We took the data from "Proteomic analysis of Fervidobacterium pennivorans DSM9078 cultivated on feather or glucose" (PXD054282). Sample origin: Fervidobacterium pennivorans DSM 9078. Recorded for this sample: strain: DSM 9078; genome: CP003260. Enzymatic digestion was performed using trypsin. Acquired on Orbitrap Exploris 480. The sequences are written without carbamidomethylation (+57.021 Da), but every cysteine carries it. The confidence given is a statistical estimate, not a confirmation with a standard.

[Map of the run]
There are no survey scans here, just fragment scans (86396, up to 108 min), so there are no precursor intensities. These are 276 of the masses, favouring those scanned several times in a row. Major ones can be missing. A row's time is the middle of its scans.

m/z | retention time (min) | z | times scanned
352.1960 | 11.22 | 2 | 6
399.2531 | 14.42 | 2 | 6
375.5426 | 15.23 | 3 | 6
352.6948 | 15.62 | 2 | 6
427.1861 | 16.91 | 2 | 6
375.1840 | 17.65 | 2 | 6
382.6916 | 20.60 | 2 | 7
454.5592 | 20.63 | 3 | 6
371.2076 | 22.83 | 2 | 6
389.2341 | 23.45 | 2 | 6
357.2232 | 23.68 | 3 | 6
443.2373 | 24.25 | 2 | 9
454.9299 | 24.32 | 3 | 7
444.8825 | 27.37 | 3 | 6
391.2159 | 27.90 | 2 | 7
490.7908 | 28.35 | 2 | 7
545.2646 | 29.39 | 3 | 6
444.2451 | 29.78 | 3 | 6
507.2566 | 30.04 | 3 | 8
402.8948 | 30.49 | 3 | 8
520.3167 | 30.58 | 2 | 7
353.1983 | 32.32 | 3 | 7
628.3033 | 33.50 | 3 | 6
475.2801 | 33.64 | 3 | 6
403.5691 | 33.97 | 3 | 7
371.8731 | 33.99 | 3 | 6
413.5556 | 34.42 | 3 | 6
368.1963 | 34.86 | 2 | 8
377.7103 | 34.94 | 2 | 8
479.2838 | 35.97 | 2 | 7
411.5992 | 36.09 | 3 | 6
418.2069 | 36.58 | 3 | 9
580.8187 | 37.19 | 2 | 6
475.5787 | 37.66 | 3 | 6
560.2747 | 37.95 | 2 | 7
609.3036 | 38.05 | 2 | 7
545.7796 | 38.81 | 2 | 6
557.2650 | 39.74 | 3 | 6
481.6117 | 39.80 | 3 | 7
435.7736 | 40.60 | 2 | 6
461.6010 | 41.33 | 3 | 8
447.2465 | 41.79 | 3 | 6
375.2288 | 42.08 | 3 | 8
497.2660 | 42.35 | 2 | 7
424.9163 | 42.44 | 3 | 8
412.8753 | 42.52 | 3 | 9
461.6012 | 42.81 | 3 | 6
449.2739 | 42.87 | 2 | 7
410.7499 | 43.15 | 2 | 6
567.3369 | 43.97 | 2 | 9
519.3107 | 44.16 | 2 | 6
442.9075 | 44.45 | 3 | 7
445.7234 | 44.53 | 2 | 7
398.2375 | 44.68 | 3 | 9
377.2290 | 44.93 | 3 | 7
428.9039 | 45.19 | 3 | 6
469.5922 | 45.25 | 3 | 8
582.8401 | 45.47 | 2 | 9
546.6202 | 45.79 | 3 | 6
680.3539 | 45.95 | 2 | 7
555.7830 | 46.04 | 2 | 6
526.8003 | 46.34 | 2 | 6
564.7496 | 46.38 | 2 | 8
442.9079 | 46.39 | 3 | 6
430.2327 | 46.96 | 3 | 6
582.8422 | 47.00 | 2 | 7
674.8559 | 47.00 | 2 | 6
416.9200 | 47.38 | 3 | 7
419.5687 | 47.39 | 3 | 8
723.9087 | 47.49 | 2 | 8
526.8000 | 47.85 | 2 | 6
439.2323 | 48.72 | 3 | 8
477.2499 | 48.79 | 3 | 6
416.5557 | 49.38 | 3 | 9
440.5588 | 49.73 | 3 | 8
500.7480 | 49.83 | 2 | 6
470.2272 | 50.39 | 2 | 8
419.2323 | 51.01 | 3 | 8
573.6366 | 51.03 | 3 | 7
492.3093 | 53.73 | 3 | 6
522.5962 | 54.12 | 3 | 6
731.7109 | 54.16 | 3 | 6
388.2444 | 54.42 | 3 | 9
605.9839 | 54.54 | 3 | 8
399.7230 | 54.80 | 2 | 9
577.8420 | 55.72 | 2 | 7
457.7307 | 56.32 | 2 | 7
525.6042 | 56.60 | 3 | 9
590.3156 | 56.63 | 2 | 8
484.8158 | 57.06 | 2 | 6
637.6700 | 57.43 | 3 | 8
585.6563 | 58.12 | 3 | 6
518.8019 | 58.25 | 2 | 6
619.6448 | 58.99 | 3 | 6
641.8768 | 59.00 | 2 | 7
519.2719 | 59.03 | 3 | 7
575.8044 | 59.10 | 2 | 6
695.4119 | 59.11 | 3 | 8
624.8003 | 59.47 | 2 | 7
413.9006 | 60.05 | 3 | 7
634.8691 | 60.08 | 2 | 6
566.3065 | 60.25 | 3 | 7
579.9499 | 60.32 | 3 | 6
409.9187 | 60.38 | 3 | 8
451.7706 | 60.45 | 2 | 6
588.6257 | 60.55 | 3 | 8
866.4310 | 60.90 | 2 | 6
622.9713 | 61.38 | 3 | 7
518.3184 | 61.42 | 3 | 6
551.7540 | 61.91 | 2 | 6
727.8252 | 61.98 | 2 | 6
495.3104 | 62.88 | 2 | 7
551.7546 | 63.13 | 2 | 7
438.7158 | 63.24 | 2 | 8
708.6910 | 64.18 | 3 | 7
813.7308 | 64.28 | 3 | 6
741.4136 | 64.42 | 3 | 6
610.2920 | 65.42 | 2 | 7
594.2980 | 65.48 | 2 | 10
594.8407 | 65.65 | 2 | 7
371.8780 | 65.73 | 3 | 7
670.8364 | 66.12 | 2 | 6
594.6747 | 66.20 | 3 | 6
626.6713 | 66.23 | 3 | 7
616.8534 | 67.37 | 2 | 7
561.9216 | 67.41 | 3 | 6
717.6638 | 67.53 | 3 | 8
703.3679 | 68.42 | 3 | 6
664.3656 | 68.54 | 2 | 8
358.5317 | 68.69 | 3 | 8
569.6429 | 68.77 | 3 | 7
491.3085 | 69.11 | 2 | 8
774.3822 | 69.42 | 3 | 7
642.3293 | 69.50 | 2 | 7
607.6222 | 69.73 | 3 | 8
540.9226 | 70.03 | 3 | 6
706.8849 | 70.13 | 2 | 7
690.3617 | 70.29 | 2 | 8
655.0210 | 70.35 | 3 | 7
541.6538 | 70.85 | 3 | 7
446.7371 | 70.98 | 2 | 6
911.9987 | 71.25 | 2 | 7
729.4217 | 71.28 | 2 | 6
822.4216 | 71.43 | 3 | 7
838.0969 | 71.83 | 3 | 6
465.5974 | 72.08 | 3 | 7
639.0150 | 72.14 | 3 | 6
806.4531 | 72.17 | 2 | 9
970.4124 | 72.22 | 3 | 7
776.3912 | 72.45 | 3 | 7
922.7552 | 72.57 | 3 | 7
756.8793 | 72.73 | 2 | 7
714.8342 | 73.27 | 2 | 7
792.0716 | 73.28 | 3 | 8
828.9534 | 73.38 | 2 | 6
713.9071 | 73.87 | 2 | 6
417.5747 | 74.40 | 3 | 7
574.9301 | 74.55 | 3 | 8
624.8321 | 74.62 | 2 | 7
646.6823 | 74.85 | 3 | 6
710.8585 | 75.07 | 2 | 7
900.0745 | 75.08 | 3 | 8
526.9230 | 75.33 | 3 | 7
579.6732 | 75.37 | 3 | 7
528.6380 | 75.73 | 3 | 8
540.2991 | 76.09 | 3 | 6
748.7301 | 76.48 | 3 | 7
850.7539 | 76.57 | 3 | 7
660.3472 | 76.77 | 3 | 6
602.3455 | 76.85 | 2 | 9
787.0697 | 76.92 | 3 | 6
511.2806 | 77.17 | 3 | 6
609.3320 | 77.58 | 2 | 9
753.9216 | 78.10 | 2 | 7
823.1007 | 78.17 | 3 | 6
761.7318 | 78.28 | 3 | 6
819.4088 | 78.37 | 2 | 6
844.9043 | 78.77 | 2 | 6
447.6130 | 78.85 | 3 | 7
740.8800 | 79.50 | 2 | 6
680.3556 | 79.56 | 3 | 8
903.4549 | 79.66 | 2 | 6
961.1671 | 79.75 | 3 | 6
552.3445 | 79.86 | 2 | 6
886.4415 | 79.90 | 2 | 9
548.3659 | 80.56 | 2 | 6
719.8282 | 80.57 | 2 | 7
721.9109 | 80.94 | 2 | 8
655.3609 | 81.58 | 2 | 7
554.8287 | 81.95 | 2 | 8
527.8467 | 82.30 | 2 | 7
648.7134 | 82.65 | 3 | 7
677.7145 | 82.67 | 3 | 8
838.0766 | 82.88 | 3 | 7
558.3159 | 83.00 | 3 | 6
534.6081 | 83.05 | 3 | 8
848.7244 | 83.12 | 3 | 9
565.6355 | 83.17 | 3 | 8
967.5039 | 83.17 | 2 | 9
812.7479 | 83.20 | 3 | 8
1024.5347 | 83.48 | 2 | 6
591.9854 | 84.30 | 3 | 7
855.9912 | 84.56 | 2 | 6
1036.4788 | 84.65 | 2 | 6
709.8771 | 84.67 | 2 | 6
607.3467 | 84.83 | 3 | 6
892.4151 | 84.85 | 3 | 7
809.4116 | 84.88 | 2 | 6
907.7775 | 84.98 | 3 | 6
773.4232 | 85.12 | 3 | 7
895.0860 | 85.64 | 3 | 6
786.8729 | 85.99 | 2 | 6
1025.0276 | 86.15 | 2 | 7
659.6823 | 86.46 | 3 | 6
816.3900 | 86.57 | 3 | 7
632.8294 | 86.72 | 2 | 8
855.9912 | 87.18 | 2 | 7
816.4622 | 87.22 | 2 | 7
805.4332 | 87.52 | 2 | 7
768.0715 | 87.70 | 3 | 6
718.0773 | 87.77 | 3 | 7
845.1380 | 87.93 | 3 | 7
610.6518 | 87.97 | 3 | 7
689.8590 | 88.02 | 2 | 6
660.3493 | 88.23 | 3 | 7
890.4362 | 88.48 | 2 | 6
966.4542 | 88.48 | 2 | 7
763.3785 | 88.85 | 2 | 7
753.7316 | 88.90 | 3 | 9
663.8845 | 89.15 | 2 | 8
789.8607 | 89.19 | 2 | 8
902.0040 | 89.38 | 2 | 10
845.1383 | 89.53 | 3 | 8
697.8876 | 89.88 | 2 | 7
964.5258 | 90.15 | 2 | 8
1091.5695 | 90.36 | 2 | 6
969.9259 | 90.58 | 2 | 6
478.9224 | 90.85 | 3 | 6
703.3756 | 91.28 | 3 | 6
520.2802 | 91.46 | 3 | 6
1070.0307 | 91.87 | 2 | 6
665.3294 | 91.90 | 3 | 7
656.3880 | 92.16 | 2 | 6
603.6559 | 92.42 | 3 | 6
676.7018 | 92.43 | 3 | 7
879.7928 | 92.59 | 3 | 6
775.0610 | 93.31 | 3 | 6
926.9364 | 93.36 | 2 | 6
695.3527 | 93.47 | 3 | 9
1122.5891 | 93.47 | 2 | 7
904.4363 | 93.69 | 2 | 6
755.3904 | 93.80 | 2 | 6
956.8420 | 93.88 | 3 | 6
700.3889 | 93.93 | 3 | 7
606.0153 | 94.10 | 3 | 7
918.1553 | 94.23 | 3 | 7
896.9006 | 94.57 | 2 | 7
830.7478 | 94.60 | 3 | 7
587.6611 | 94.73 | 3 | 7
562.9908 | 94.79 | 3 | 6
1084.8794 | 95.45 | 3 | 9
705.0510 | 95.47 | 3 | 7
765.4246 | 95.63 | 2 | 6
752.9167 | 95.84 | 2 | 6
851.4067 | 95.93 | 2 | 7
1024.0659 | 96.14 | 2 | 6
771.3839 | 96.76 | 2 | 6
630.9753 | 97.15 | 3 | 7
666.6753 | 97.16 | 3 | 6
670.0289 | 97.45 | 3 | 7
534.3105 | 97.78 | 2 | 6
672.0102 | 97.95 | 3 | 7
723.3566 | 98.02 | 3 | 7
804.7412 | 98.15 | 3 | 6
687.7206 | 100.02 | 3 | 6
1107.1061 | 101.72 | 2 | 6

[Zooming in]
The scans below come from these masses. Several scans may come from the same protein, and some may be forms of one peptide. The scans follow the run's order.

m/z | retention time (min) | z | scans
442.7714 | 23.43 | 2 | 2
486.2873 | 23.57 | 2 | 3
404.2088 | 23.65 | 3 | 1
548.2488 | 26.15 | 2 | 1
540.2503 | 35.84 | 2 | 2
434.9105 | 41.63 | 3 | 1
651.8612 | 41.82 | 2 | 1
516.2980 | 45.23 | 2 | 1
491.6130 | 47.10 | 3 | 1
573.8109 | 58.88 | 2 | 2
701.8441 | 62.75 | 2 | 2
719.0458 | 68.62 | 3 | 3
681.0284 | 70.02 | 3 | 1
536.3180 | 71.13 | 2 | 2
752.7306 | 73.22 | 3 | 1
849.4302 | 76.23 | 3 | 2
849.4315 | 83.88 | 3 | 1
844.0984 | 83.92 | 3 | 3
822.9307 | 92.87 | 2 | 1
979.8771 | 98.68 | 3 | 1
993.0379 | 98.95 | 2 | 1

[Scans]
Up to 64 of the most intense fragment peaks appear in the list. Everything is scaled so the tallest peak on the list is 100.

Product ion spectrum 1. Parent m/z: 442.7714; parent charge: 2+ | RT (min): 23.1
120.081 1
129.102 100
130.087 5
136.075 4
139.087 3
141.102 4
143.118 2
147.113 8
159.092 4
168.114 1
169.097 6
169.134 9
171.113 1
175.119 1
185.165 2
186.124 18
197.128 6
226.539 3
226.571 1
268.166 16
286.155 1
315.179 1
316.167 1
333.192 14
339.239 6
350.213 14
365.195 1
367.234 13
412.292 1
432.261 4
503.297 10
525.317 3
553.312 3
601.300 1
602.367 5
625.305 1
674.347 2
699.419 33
Peak identities:
y(1) 147.113
y(2) 333.192
y(3) 432.261
y(4) 503.297
y(5) 602.367
y(6) 699.419
y(6)++ 350.213
b(2) 186.124
y(1)-H2O 129.102
y(1)-NH3 130.087
y(2)-H2O 315.179
y(2)-NH3 316.167
b(2)-H2O 168.114
b(2)-NH3 169.097
b(6)-NH3++ 268.166
internal VA-CO 143.118
internal PV-CO 169.134
internal VA 171.113
internal PV 197.128
internal VW 286.155
internal PVAV 367.234
internal PVAVW 553.312
W immonium 159.092
Suggested sequence: GKPVAVWK [very strong]

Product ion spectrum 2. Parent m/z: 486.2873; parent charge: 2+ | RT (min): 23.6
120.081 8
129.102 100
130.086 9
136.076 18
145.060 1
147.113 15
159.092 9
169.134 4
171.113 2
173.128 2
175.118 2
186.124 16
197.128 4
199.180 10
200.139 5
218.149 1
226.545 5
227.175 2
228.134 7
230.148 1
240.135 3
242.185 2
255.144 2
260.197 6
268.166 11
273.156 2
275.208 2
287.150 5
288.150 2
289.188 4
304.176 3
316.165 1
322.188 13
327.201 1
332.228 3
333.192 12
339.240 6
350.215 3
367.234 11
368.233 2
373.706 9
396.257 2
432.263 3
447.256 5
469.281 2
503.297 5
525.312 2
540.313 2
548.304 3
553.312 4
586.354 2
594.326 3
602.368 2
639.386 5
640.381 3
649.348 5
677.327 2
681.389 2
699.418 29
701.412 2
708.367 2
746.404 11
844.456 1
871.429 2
Relative to scan 1, this peptide measures about 87.03 Da heavier. Recurring here: scan 1's y(1), y(2), y(3), y(4), y(5), y(6) and y(6)++. Moved by the same mass: scan 1's b(2) to 273.156 (b(3) here).
Peak identities:
y(1) 147.113
y(2) 333.192
y(3) 432.263
y(4) 503.297
y(5) 602.368
y(6) 699.418
y(6)++ 350.215
b(2) 145.060
b(3) 273.156
b(5) 469.281
b(6) 540.313
b(7) 639.386
y(1)-H2O 129.102
y(1)-NH3 130.086
y(2)-NH3 316.165
b(3)-H2O 255.144
internal PVA 268.166
internal PVAV 367.234
internal PVAVW 553.312
W immonium 159.092
Suggested sequence: SGKPVAVWK [very strong]

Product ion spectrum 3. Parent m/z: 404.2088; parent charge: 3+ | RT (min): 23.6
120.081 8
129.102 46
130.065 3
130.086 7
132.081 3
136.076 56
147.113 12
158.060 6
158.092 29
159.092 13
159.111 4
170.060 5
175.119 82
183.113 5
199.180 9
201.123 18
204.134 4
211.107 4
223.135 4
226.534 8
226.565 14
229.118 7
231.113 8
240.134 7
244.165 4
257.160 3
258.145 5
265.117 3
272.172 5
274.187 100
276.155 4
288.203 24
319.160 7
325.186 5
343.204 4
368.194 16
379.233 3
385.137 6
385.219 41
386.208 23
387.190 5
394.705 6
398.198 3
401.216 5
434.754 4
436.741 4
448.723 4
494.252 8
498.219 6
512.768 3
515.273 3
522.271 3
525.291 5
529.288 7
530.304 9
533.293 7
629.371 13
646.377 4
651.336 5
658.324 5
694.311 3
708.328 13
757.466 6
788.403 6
Peak identities:
y(1) 175.119
y(2) 272.172
y(3) 343.204
y(4) 529.288
y(5) 658.324
y(6)++ 398.198
y(7)++ 448.723
y(8)++ 512.768
b(2)++ 158.092
W immonium 159.092
Suggested sequence: WKTHEWAPR [very strong]

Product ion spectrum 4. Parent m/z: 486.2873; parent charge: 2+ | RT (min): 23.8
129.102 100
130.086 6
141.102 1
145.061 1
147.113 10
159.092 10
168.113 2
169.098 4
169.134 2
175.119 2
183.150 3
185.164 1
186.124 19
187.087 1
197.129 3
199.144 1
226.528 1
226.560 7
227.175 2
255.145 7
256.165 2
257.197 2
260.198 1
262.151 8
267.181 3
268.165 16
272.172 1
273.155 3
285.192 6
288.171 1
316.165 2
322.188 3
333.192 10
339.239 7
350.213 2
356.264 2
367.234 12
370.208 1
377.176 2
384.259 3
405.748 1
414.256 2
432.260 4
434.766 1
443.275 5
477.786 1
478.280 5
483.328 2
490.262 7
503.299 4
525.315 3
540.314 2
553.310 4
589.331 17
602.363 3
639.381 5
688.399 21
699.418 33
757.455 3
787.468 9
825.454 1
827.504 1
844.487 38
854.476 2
Same precursor as scan 2 and at about the same time. Shared peaks include scan 2's b(7), y(1), y(2), y(3), y(4), y(5), y(6) and y(6)++.
Peak identities:
y(1) 147.113
y(2) 333.192
y(3) 432.260
y(4) 503.299
y(5) 602.363
y(6) 699.418
y(6)++ 350.213
y(7) 827.504
y(7)++ 414.256
b(2) 145.061
b(3) 273.155
b(4) 370.208
b(6) 540.314
b(7) 639.381
b(8) 825.454
y(1)-H2O 129.102
y(1)-NH3 130.086
y(2)-NH3 316.165
y(7)-NH3++ 405.748
b(3)-H2O 255.145
internal PVA 268.165
internal PVAV 367.234
internal PVAVW 553.310
W immonium 159.092
Suggested sequence: SGKPVAVWK [very strong]

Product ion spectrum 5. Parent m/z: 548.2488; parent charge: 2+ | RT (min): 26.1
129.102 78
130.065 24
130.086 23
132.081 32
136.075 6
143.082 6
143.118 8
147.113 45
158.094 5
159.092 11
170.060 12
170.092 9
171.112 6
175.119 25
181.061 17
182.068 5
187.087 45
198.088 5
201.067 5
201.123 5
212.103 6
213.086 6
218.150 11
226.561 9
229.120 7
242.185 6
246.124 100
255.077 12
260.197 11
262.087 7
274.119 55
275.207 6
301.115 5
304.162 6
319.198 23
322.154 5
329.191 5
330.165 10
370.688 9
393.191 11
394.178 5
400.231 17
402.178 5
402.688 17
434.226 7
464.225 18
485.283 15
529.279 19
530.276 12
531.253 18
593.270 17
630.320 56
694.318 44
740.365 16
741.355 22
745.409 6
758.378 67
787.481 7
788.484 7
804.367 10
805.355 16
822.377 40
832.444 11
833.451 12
Peak identities:
y(1) 175.119
y(2) 322.154
y(3) 393.191
y(4) 464.225
y(5) 593.270
y(6) 694.318
y(7) 822.377
b(2) 274.119
b(3) 402.178
y(1)-NH3 158.094
y(3)-CH4SO 329.191
y(4)-CH4SO 400.231
y(6)-CH4SO 630.320
y(7)-CH4SO 758.378
y(7)-H2O 804.367
y(7)-NH3 805.355
y(7)-H2O++ 402.688
a(2) 246.124
W immonium 159.092
Suggested sequence: SWQTEAAM[Oxidation]R [very strong]

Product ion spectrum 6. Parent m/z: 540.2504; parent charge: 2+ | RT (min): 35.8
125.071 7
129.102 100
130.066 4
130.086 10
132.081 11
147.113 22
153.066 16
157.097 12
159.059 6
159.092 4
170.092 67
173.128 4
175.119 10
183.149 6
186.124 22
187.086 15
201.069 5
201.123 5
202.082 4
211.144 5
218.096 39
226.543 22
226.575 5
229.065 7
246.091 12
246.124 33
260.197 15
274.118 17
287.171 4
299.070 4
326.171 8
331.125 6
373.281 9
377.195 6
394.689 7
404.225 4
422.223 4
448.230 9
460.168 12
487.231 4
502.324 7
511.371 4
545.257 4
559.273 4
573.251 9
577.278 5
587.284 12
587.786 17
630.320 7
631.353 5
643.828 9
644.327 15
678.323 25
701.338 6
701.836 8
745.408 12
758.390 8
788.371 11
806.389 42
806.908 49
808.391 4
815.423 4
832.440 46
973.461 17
Compared with scan 5, the neutral mass is about 16.00 Da lighter. Recurring here: that scan's b(2) and y(1). Moved by the same mass: that scan's y(3) to 377.195, y(4) to 448.230, y(5) to 577.278, y(6) to 678.323, y(7) to 806.389.
Peak identities:
y(1) 175.119
y(3) 377.195
y(4) 448.230
y(5) 577.278
y(6) 678.323
y(7) 806.389
b(2) 274.118
y(5)-H2O 559.273
y(7)-H2O 788.371
y(7)-H2O++ 394.689
a(2) 246.124
W immonium 159.092
Suggested sequence: SWQTEAAMR [very strong]
Likely interfering peptide: NMSNEELLK [z=2] - y(1) 147.113, b(2) 246.091, y(2) 260.197, y(3) 373.281, y(4) 502.324, y(6) 745.408, y(7) 832.440

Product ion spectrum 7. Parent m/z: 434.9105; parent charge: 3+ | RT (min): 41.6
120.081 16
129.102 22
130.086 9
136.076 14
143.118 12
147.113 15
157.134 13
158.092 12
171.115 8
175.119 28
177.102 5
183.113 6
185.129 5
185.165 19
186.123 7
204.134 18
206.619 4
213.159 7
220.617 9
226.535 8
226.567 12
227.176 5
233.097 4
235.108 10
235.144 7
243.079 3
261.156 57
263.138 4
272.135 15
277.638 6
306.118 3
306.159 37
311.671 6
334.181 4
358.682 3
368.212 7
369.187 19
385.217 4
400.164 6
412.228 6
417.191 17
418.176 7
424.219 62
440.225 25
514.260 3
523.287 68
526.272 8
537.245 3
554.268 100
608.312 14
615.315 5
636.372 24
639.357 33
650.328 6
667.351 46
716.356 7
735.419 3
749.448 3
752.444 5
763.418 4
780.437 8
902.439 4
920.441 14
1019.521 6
Peak identities:
y(1) 147.113
y(2) 204.134
y(3) 261.156
y(4) 424.219
y(5) 523.287
y(6) 636.372
y(7) 749.448
b(2) 272.135
b(3) 369.187
b(4) 440.225
b(4)++ 220.617
b(5) 554.268
b(5)++ 277.638
b(6) 667.351
b(6)++ 334.181
b(7) 780.437
y(1)-H2O 129.102
y(1)-NH3 130.086
y(2)-H2O 186.123
b(5)-NH3 537.245
b(6)-NH3 650.328
a(4) 412.228
a(5) 526.272
a(6) 639.357
a(7) 752.444
internal IV-CO 185.165
internal IV 213.159
internal LI 227.176
internal VY-CO 235.144
internal VY 263.138
Y immonium 136.076
Suggested sequence: RDPANLIVYGGK [very strong]

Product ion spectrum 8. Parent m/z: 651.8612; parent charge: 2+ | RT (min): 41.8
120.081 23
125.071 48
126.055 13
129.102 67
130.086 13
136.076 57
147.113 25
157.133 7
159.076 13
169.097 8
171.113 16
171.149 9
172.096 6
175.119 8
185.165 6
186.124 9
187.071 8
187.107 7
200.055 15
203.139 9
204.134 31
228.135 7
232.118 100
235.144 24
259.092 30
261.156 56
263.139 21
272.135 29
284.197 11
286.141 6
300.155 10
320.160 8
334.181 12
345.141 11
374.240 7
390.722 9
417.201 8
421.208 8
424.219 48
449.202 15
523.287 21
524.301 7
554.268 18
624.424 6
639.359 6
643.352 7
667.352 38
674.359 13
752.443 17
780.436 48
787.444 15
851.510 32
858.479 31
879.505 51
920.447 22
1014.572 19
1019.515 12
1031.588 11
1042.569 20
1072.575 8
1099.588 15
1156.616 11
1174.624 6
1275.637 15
Same neutral mass as scan 7, in a different charge state and at about the same time. Recurring here: that scan's b(6), b(6)++, b(7), y(1), y(2), y(3), y(4) and y(5).
Peak identities:
y(1) 147.113
y(2) 204.134
y(3) 261.156
y(4) 424.219
y(5) 523.287
y(10) 1031.588
b(2) 272.135
b(5) 554.268
b(6) 667.352
b(6)++ 334.181
b(7) 780.436
b(7)++ 390.722
b(8) 879.505
b(9) 1042.569
b(10) 1099.588
b(11) 1156.616
y(1)-H2O 129.102
y(1)-NH3 130.086
y(2)-H2O 186.124
y(2)-NH3 187.107
a(6) 639.359
a(7) 752.443
a(8) 851.510
a(9) 1014.572
p-NH3++ 643.352
internal PA 169.097
internal NL 228.135
internal VY-CO 235.144
internal VY 263.139
internal VYG 320.160
Y immonium 136.076
Suggested sequence: RDPANLIVYGGK [very strong]

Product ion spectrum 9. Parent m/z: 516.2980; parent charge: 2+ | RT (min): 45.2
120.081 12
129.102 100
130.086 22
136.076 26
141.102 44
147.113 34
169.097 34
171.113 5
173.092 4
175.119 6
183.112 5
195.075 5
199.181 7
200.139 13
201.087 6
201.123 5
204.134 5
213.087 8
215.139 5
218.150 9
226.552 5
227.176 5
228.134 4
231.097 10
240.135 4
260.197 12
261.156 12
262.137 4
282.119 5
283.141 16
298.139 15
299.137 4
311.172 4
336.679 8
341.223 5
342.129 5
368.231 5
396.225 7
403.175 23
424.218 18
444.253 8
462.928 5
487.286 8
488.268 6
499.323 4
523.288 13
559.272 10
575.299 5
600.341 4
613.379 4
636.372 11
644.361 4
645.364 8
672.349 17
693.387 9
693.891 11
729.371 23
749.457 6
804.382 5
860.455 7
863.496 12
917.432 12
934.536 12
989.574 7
Relative to scan 8, this peptide measures about 271.13 Da lighter. Recurring here: scan 8's y(1), y(2), y(3), y(4) and y(5). Shifted by that mass: that scan's b(5) to 283.141 (b(3) here), b(6) to 396.225 (b(4) here).
Peak identities:
y(1) 147.113
y(2) 204.134
y(3) 261.156
y(4) 424.218
y(5) 523.288
y(6) 636.372
y(7) 749.457
y(8) 863.496
y(9) 934.536
b(2) 169.097
b(3) 283.141
b(4) 396.225
y(1)-H2O 129.102
y(1)-NH3 130.086
a(2) 141.102
a(4) 368.231
Y immonium 136.076
Suggested sequence: PANLIVYGGK [very strong]

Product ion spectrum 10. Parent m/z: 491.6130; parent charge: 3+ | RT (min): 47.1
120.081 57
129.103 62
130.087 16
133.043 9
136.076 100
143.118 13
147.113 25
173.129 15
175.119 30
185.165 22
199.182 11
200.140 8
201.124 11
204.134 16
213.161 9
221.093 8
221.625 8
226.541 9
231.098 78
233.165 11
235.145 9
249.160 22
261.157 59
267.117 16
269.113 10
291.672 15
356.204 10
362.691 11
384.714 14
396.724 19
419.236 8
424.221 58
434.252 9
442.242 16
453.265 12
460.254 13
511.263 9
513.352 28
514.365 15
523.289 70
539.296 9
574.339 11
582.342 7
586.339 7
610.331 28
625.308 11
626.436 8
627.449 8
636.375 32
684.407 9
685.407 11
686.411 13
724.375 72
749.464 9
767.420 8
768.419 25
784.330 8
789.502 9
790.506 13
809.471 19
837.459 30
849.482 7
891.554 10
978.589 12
Against scan 7, the neutral mass is about 170.11 Da heavier. Shared peaks include scan 7's y(1), y(2), y(3), y(4), y(5), y(6) and y(7). Moved by the same mass, divided by the ion's charge: that scan's b(2) to 442.242 (b(4) here), b(3) to 539.296 (b(5) here), b(4) to 610.331 (b(6) here), b(5) to 724.375 (b(7) here), b(5)++ to 362.691 (b(7)++ here).
Peak identities:
y(1) 147.113
y(2) 204.134
y(3) 261.157
y(4) 424.221
y(5) 523.289
y(6) 636.375
y(7) 749.464
b(4) 442.242
b(4)++ 221.625
b(5) 539.296
b(6) 610.331
b(7) 724.375
b(7)++ 362.691
b(8) 837.459
b(8)++ 419.236
y(1)-H2O 129.103
y(1)-NH3 130.087
a(2) 143.118
a(8) 809.471
internal IV-CO 185.165
internal IV 213.161
internal YG 221.093
Y immonium 136.076
Suggested sequence: VARDPANLIVYGGK [very strong]

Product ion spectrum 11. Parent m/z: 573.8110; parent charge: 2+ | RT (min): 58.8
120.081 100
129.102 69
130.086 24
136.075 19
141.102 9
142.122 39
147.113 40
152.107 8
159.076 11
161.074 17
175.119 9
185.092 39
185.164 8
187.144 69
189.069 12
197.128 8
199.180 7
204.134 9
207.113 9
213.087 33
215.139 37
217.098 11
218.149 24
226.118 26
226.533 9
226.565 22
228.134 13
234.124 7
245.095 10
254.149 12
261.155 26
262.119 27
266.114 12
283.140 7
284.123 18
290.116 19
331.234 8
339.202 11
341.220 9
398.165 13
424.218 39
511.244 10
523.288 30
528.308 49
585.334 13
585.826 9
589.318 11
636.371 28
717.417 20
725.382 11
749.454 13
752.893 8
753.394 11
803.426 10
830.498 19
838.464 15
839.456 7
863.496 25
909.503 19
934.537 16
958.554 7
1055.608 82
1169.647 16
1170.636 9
Compared with scan 9, the neutral mass is about 115.03 Da heavier. Shared peaks include that scan's y(2), y(3), y(4), y(5), y(6), y(7), y(8) and y(9). Shifted by that mass: that scan's b(2) to 284.123 (b(3) here), b(3) to 398.165 (b(4) here).
Peak identities:
y(1) 147.113
y(2) 204.134
y(3) 261.155
y(4) 424.218
y(5) 523.288
y(6) 636.371
y(7) 749.454
y(8) 863.496
y(9) 934.537
b(2) 213.087
b(3) 284.123
b(4) 398.165
y(1)-H2O 129.102
y(1)-NH3 130.086
b(3)-H2O 266.114
a(2) 185.092
internal PAN 283.140
internal NLI 341.220
Y immonium 136.075
Suggested sequence: DPANLIVYGGK [very strong]
Likely interfering peptide: ITGMFNPQLKEELAK [z=3] - b(2) 215.139, y(2) 218.149, y(3) 331.234, y(5) 589.318, y(6) 717.417, y(7) 830.498, y(8) 958.554, y(9) 1055.608, y(10) 1169.647

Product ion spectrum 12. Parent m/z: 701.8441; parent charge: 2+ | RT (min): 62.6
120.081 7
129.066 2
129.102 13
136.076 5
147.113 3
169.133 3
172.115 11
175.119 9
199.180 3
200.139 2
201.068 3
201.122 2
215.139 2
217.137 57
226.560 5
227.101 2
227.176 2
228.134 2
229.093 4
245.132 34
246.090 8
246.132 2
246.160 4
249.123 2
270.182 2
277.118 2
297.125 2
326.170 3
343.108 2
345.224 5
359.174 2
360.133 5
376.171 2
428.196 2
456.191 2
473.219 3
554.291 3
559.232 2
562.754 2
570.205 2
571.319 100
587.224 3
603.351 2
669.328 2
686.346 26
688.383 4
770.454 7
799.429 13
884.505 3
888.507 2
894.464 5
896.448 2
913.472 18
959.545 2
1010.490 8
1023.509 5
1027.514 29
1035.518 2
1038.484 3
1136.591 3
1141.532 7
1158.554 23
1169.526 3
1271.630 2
Peak identities:
y(1) 175.119
y(3) 345.224
y(5) 571.319
y(6) 686.346
y(7) 799.429
y(8) 913.472
y(9) 1027.514
y(10) 1158.554
y(11) 1271.630
b(2) 245.132
b(3) 376.171
y(5)-NH3 554.291
y(8)-NH3 896.448
y(9)-NH3 1010.490
y(10)-NH3 1141.532
a(2) 217.137
internal NL-CO 200.139
internal PE 227.101
internal NL 228.134
internal NN 229.093
internal MN 246.090
internal LDP 326.170
internal LMN 359.174
internal MNN 360.133
internal LMNN 473.219
Suggested sequence: MLMNNLDPEVAR [very strong]

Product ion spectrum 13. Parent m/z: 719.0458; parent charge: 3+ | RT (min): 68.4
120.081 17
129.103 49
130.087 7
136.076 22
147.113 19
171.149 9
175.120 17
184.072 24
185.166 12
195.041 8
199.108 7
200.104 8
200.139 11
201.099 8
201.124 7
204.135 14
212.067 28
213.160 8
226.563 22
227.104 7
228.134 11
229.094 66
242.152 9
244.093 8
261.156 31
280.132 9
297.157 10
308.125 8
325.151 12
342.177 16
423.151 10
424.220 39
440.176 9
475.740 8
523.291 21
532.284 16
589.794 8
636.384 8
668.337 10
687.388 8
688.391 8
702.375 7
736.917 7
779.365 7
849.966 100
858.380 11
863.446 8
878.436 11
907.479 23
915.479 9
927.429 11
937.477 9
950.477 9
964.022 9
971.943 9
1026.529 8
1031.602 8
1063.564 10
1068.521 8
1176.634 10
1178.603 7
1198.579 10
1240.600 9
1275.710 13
Against scan 10, the neutral mass is about 682.30 Da heavier. The peaks in common include scan 10's y(1), y(2), y(3), y(4) and y(5).
Peak identities:
y(1) 147.113
y(2) 204.135
y(3) 261.156
y(4) 424.220
y(5) 523.291
y(10) 1031.602
y(13)++ 687.388
y(14)++ 736.917
y(16)++ 849.966
y(17)++ 907.479
y(18)++ 964.022
b(2) 229.094
b(3) 342.177
y(1)-H2O 129.103
y(1)-NH3 130.087
b(2)-NH3 212.067
b(3)-NH3 325.151
b(4)-NH3 440.176
a(2) 201.099
internal IV-CO 185.166
internal PE-CO 199.108
internal NL-CO 200.139
internal IV 213.160
internal PE 227.104
internal NL 228.134
internal PEVARD 668.337
Y immonium 136.076
Suggested sequence: NNLDPEVARDPANLIVYGGK [very strong]

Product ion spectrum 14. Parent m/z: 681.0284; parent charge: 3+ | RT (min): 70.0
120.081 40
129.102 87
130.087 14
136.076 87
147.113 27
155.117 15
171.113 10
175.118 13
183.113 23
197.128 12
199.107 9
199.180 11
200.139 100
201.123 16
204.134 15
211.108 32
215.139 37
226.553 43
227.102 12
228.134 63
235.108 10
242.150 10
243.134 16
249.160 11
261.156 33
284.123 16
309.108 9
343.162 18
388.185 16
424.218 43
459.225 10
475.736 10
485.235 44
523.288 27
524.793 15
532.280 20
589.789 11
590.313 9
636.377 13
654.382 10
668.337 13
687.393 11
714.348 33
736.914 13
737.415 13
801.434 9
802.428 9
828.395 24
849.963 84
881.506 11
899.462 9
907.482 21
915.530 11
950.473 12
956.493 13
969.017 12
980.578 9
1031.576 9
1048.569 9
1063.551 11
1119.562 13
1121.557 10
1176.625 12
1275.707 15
Against scan 13, the neutral mass is about 114.05 Da lighter. Recurring here: scan 13's y(2), y(3), y(4), y(5), y(13)++, y(14)++, y(16)++ and y(17)++.
Peak identities:
y(1) 147.113
y(2) 204.134
y(3) 261.156
y(4) 424.218
y(5) 523.288
y(6) 636.377
y(10) 1031.576
y(13)++ 687.393
y(14)++ 736.914
y(15)++ 801.434
y(16)++ 849.963
y(17)++ 907.482
b(2) 228.134
b(3) 343.162
b(6) 668.337
b(11)++ 589.789
y(1)-H2O 129.102
y(1)-NH3 130.087
b(2)-NH3 211.108
a(2) 200.139
internal VA 171.113
internal PE-CO 199.107
internal PE 227.102
internal DPA 284.123
Y immonium 136.076
y(14)++ iso1 737.415
Suggested sequence: NLDPEVARDPANLIVYGGK [very strong]

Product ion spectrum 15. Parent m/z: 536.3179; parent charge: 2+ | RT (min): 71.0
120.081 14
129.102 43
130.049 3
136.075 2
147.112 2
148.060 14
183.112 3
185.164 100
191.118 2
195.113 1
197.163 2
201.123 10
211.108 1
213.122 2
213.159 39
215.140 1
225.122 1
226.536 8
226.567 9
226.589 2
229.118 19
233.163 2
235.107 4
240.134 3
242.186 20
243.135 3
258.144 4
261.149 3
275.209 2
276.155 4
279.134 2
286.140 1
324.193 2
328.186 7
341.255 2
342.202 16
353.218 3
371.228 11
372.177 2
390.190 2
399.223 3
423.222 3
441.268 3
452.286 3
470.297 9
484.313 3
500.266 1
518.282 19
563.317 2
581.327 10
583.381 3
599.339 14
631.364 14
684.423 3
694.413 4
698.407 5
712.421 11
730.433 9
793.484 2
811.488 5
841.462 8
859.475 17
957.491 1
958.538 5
Peak identities:
y(1) 148.060
y(3) 390.190
y(4) 518.282
y(5) 631.364
y(6) 730.433
y(7) 859.475
y(8) 958.538
b(2) 213.159
b(3) 342.202
b(4) 441.268
b(7) 811.488
y(1)-H2O 130.049
y(2)-H2O 243.135
y(3)-H2O 372.177
y(4)-H2O 500.266
y(6)-H2O 712.421
y(7)-H2O 841.462
b(3)-H2O 324.193
b(7)-H2O 793.484
a(2) 185.164
internal VE-CO 201.123
internal VE-H2O 211.108
internal VE 229.118
internal KE-H2O 240.134
internal LK 242.186
internal KE 258.144
internal VEV 328.186
internal VLK 341.255
internal LKE-H2O 353.218
internal LKE 371.228
internal EVLK 470.297
internal LKEL 484.313
Suggested sequence: IVEVLKELE [very strong]

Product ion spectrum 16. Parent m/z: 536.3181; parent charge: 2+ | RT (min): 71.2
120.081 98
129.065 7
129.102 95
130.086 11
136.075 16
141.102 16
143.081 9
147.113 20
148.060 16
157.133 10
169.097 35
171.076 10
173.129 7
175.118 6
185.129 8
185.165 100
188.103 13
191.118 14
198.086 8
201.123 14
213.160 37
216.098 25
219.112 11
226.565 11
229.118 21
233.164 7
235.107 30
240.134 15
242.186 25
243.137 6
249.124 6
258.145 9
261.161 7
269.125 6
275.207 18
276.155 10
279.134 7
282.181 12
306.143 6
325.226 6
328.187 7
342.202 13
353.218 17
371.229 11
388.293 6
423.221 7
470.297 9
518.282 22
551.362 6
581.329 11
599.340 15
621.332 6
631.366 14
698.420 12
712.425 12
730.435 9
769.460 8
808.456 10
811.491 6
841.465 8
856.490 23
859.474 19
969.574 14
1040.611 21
The same precursor as scan 15 and at about the same time. Recurring here: scan 15's b(2), b(3), b(7), y(1), y(4), y(5), y(6) and y(7).
Peak identities:
y(1) 148.060
y(4) 518.282
y(5) 631.366
y(6) 730.435
y(7) 859.474
b(2) 213.160
b(3) 342.202
b(7) 811.491
y(2)-H2O 243.137
y(6)-H2O 712.425
y(7)-H2O 841.465
a(2) 185.165
internal VEV 328.187
internal LKE-H2O 353.218
internal LKE 371.229
internal EVLK 470.297
Suggested sequence: IVEVLKELE [very strong]

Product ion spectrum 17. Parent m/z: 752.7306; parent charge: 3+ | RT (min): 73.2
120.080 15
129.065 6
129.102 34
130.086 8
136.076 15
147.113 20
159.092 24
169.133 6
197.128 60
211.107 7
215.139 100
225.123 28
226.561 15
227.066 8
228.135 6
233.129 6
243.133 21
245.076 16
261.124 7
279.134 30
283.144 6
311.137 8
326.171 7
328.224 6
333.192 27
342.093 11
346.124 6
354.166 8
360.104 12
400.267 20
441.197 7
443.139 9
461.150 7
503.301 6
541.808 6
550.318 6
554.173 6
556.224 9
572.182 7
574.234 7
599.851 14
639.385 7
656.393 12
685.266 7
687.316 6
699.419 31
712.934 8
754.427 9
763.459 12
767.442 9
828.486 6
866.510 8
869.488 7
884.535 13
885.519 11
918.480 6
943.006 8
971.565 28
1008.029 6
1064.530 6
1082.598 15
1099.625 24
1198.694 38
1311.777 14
Relative to scan 2, this peptide measures about 1284.61 Da heavier. Shared peaks include scan 2's y(1), y(2), y(4) and y(6).
Peak identities:
y(1) 147.113
y(2) 333.192
y(4) 503.301
y(6) 699.419
y(8) 884.535
y(9) 971.565
y(10) 1099.625
y(10)++ 550.318
y(11) 1198.694
y(11)++ 599.851
y(12) 1311.777
y(12)++ 656.393
y(13)++ 712.934
y(14)++ 763.459
y(17)++ 943.006
b(2) 243.133
y(1)-H2O 129.102
y(1)-NH3 130.086
y(10)-NH3 1082.598
y(10)-NH3++ 541.808
b(2)-H2O 225.123
b(3)-H2O 354.166
a(2) 215.139
internal PV-CO 169.133
internal PV 197.128
internal ED-H2O 227.066
internal VQ 228.135
internal ED 245.076
internal TLI 328.224
internal EDD-H2O 342.093
internal DET 346.124
internal EDD 360.104
internal DDET 461.150
W immonium 159.092
Suggested sequence: ELEDDETLIVQSGKPVAVWK [very strong]

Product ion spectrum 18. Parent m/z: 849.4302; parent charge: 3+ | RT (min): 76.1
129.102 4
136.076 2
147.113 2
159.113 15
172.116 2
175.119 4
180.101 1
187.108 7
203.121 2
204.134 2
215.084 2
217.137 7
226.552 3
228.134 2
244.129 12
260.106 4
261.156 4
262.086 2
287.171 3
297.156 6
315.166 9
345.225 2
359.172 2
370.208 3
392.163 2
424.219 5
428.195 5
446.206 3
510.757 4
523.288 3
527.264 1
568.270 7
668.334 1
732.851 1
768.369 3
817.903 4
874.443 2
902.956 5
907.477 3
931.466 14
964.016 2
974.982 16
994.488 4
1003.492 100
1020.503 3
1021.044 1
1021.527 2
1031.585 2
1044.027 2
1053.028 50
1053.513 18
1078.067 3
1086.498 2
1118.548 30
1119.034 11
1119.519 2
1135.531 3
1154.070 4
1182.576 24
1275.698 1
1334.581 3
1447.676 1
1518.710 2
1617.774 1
Compared with scan 13, the neutral mass is about 391.15 Da heavier. Recurring here: scan 13's y(1), y(2), y(3), y(4), y(5), y(10), y(17)++ and y(18)++.
Peak identities:
y(1) 147.113
y(2) 204.134
y(3) 261.156
y(4) 424.219
y(5) 523.288
y(10) 1031.585
y(17)++ 907.477
y(18)++ 964.016
y(19)++ 1021.044
y(20)++ 1078.067
b(3) 392.163
y(1)-H2O 129.102
y(2)-NH3 187.108
y(3)-NH3 244.129
b(18)-H2O++ 1003.492
b(19)-H2O++ 1053.028
b(19)-NH3++ 1053.513
a(2) 217.137
internal NL 228.134
internal M[Oxidation]N 262.086
internal PEVARD 668.334
Y immonium 136.076
Suggested sequence: MLM[Oxidation]NNLDPEVARDPANLIVYGGK [weak] or M[Oxidation]LMNNLDPEVARDPANLIVYGGK [very weak]
Positional isomers that this scan does not fully resolve.

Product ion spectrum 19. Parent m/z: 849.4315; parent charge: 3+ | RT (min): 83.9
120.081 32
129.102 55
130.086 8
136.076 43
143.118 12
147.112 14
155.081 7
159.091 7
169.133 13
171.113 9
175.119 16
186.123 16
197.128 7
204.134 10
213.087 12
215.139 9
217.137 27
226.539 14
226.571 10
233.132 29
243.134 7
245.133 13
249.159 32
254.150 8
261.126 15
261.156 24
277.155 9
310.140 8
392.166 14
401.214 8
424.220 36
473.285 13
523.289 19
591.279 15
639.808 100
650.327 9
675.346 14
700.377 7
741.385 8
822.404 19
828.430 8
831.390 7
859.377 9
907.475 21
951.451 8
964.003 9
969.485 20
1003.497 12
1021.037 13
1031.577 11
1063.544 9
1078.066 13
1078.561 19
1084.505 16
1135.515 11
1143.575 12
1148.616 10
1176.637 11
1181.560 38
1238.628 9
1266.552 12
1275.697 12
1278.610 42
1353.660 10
Against scan 13, this peptide measures about 391.16 Da heavier. The peaks in common include scan 13's y(1), y(2), y(3), y(4), y(5), y(17)++ and y(18)++.
Peak identities:
y(1) 147.112
y(2) 204.134
y(3) 261.156
y(4) 424.220
y(5) 523.289
y(10) 1031.577
y(17)++ 907.475
y(18)++ 964.003
y(19)++ 1021.037
y(20)++ 1078.066
b(2) 261.126
b(3) 392.166
b(20)++ 1143.575
y(1)-H2O 129.102
y(1)-NH3 130.086
y(2)-H2O 186.123
b(2)-CH4SO 197.128
b(18)-H2O++ 1003.497
a(2) 233.132
Y immonium 136.076
y(20)++ iso1 1078.561
Suggested sequence: M[Oxidation]LMNNLDPEVARDPANLIVYGGK [moderate] or MLM[Oxidation]NNLDPEVARDPANLIVYGGK [very weak]
Positional isomers that this scan does not fully resolve.
Likely interfering peptide: YIGSGKWDGNGMPPDFFSDINAR [z=3] - y(1) 175.119, b(2) 277.155, y(4) 473.285, y(7) 822.404, y(9) 1084.505, b(11) 1135.515, y(10) 1181.560, b(12) 1266.552, y(11) 1278.610

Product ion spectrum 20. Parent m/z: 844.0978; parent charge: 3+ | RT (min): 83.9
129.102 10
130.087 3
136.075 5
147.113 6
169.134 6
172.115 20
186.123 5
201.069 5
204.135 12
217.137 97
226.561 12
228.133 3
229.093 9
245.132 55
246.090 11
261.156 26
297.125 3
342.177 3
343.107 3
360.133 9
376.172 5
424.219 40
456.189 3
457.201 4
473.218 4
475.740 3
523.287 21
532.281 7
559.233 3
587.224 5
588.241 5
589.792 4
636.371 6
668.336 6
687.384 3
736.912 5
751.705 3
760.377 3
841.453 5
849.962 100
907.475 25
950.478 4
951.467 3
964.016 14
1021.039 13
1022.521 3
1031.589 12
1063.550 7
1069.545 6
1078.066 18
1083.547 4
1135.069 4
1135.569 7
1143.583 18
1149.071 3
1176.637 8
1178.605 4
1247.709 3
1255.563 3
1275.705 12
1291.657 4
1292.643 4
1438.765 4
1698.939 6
Compared with scan 13, this peptide measures about 375.16 Da heavier. The peaks in common include that scan's y(4), y(5), y(10), y(13)++, y(14)++, y(16)++, y(17)++ and y(18)++.
Peak identities:
y(1) 147.113
y(2) 204.135
y(3) 261.156
y(4) 424.219
y(5) 523.287
y(6) 636.371
y(10) 1031.589
y(13)++ 687.384
y(14)++ 736.912
y(16)++ 849.962
y(17)++ 907.475
y(18)++ 964.016
y(19)++ 1021.039
y(20)++ 1078.066
y(21)++ 1143.583
b(2) 245.132
b(3) 376.172
b(20)++ 1135.569
y(1)-H2O 129.102
y(1)-NH3 130.087
y(2)-H2O 186.123
y(16)-NH3++ 841.453
y(20)-NH3++ 1069.545
y(21)-NH3++ 1135.069
a(2) 217.137
internal NL 228.133
internal NN 229.093
internal MN 246.090
internal NNL 342.177
internal MNN 360.133
internal NNLD 457.201
internal LMNN 473.218
internal PEVARD 668.336
Y immonium 136.075
Suggested sequence: MLMNNLDPEVARDPANLIVYGGK [very strong]

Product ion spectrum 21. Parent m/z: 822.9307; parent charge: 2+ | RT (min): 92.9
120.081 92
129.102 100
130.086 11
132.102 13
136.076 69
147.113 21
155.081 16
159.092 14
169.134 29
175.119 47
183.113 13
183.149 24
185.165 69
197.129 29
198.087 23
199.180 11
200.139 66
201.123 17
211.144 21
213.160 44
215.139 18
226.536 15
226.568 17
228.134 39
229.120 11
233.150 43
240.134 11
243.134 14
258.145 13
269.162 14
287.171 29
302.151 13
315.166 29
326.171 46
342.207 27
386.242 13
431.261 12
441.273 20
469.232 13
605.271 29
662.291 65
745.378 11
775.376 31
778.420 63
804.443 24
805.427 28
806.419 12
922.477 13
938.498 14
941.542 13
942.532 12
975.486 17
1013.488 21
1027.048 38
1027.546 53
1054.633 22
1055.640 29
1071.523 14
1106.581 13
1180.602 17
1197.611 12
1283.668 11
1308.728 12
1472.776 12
Against scan 15, this peptide measures about 573.23 Da heavier. Recurring here: scan 15's b(2), b(3) and b(4).
Peak identities:
y(1) 132.102
y(2) 233.150
b(2) 213.160
b(3) 342.207
b(4) 441.273
b(11) 1283.668
y(2)-H2O 215.139
a(2) 185.165
Suggested sequence: IVEVLKELEDDETL [moderate]

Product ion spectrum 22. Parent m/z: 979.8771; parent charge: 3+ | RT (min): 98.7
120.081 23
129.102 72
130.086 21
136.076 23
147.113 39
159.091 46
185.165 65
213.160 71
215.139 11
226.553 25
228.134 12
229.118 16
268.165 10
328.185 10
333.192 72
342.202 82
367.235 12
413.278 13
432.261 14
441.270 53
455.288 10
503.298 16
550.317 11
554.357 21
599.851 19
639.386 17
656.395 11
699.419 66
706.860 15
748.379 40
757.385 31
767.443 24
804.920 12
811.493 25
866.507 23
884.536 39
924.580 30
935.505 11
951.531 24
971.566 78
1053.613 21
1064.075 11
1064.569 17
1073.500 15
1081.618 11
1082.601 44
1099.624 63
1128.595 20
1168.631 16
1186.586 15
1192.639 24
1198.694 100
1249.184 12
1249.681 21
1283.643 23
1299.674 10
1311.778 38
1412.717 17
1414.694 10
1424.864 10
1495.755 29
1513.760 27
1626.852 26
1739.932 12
Compared with scan 17, the neutral mass is about 681.44 Da heavier. Recurring here: scan 17's y(8), y(9), y(10), y(10)++, y(11), y(11)++, y(12) and y(12)++. Shifted by that mass: that scan's b(2) to 924.580 (b(8) here).
Peak identities:
y(1) 147.113
y(2) 333.192
y(3) 432.261
y(4) 503.298
y(6) 699.419
y(8) 884.536
y(9) 971.566
y(10) 1099.624
y(10)++ 550.317
y(11) 1198.694
y(11)++ 599.851
y(12) 1311.778
y(12)++ 656.395
y(13) 1424.864
y(19)++ 1064.075
y(20)++ 1128.595
y(21)++ 1192.639
y(22)++ 1249.184
b(2) 213.160
b(3) 342.202
b(4) 441.270
b(5) 554.357
b(7) 811.493
b(8) 924.580
b(9) 1053.613
b(12) 1412.717
b(12)++ 706.860
b(13) 1513.760
b(13)++ 757.385
b(14) 1626.852
b(15) 1739.932
y(1)-H2O 129.102
y(1)-NH3 130.086
y(10)-H2O 1081.618
y(10)-NH3 1082.601
b(13)-H2O 1495.755
b(13)-H2O++ 748.379
b(14)-H2O++ 804.920
a(2) 185.165
a(4) 413.278
internal TL 215.139
internal VQ 228.134
internal VE 229.118
internal PVA 268.165
internal VEV 328.185
internal PVAV 367.235
W immonium 159.091
y(19)++ iso1 1064.569
y(22)++ iso1 1249.681
Suggested sequence: IVEVLKELEDDETLIVQSGKPVAVWK [very strong]

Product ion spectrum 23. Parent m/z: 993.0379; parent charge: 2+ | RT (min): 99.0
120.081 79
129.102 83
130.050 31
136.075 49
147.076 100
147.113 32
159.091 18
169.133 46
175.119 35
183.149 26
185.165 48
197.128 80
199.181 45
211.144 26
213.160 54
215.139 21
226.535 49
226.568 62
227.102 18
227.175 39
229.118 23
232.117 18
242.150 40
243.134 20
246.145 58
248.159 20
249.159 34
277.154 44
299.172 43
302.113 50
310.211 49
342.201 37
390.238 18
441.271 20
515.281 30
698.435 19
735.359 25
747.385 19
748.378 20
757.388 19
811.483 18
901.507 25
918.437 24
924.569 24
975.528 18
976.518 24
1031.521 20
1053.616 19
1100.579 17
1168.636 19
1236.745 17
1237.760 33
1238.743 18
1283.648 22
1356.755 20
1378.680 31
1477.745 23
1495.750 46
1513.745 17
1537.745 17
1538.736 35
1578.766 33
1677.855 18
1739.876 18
Compared with scan 16, the neutral mass is about 913.44 Da heavier. Shared peaks include scan 16's b(2), b(3) and b(7).
Peak identities:
y(1) 147.076
y(2) 246.145
b(2) 213.160
b(3) 342.201
b(4) 441.271
b(7) 811.483
b(8) 924.569
b(9) 1053.616
b(10) 1168.636
b(11) 1283.648
b(13) 1513.745
b(13)++ 757.388
y(1)-NH3 130.050
y(2)-NH3 229.118
b(13)-H2O 1495.750
b(13)-H2O++ 748.378
a(2) 185.165
Suggested sequence: IVEVLKELEDDETLIVQ [very strong]

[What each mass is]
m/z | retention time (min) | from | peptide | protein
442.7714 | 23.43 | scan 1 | GKPVAVWK | hutU
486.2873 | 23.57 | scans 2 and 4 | SGKPVAVWK | hutU
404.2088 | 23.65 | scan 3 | WKTHEWAPR | hutU
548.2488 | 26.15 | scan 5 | SWQTEAAM[Oxidation]R | hutU
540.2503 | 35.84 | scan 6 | SWQTEAAMR | hutU
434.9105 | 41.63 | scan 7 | RDPANLIVYGGK | hutU
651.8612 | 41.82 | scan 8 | RDPANLIVYGGK | hutU
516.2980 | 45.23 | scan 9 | PANLIVYGGK | hutU
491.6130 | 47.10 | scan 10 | VARDPANLIVYGGK | hutU
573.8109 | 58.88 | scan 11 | DPANLIVYGGK | hutU
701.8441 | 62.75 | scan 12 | MLMNNLDPEVAR | hutU
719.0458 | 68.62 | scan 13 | NNLDPEVARDPANLIVYGGK | hutU
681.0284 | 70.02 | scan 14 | NLDPEVARDPANLIVYGGK | hutU
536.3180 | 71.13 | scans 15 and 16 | IVEVLKELE | hutU
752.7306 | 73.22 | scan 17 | ELEDDETLIVQSGKPVAVWK | hutU
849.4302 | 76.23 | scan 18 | MLM[Oxidation]NNLDPEVARDPANLIVYGGK (site uncertain) | hutU
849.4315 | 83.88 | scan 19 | M[Oxidation]LMNNLDPEVARDPANLIVYGGK (site uncertain) | hutU
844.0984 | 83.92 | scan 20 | MLMNNLDPEVARDPANLIVYGGK | hutU
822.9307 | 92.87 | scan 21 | IVEVLKELEDDETL (uncertain) | hutU, if the peptide is right
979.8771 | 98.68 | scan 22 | IVEVLKELEDDETLIVQSGKPVAVWK | hutU
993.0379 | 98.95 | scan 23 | IVEVLKELEDDETLIVQ | hutU

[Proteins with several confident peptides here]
- Scans 1, 2, 3, 4, 5, 6, 7, 8, 9, 10, 11, 12, 13, 14, 15, 16, 17, 18, 19, 20, 22 and 23: 16 peptides of Urocanate hydratase (hutU, H9UEG2). These scans cover residues 17-48 and 61-93 of its 551 residues. Scan 21 may belong here too.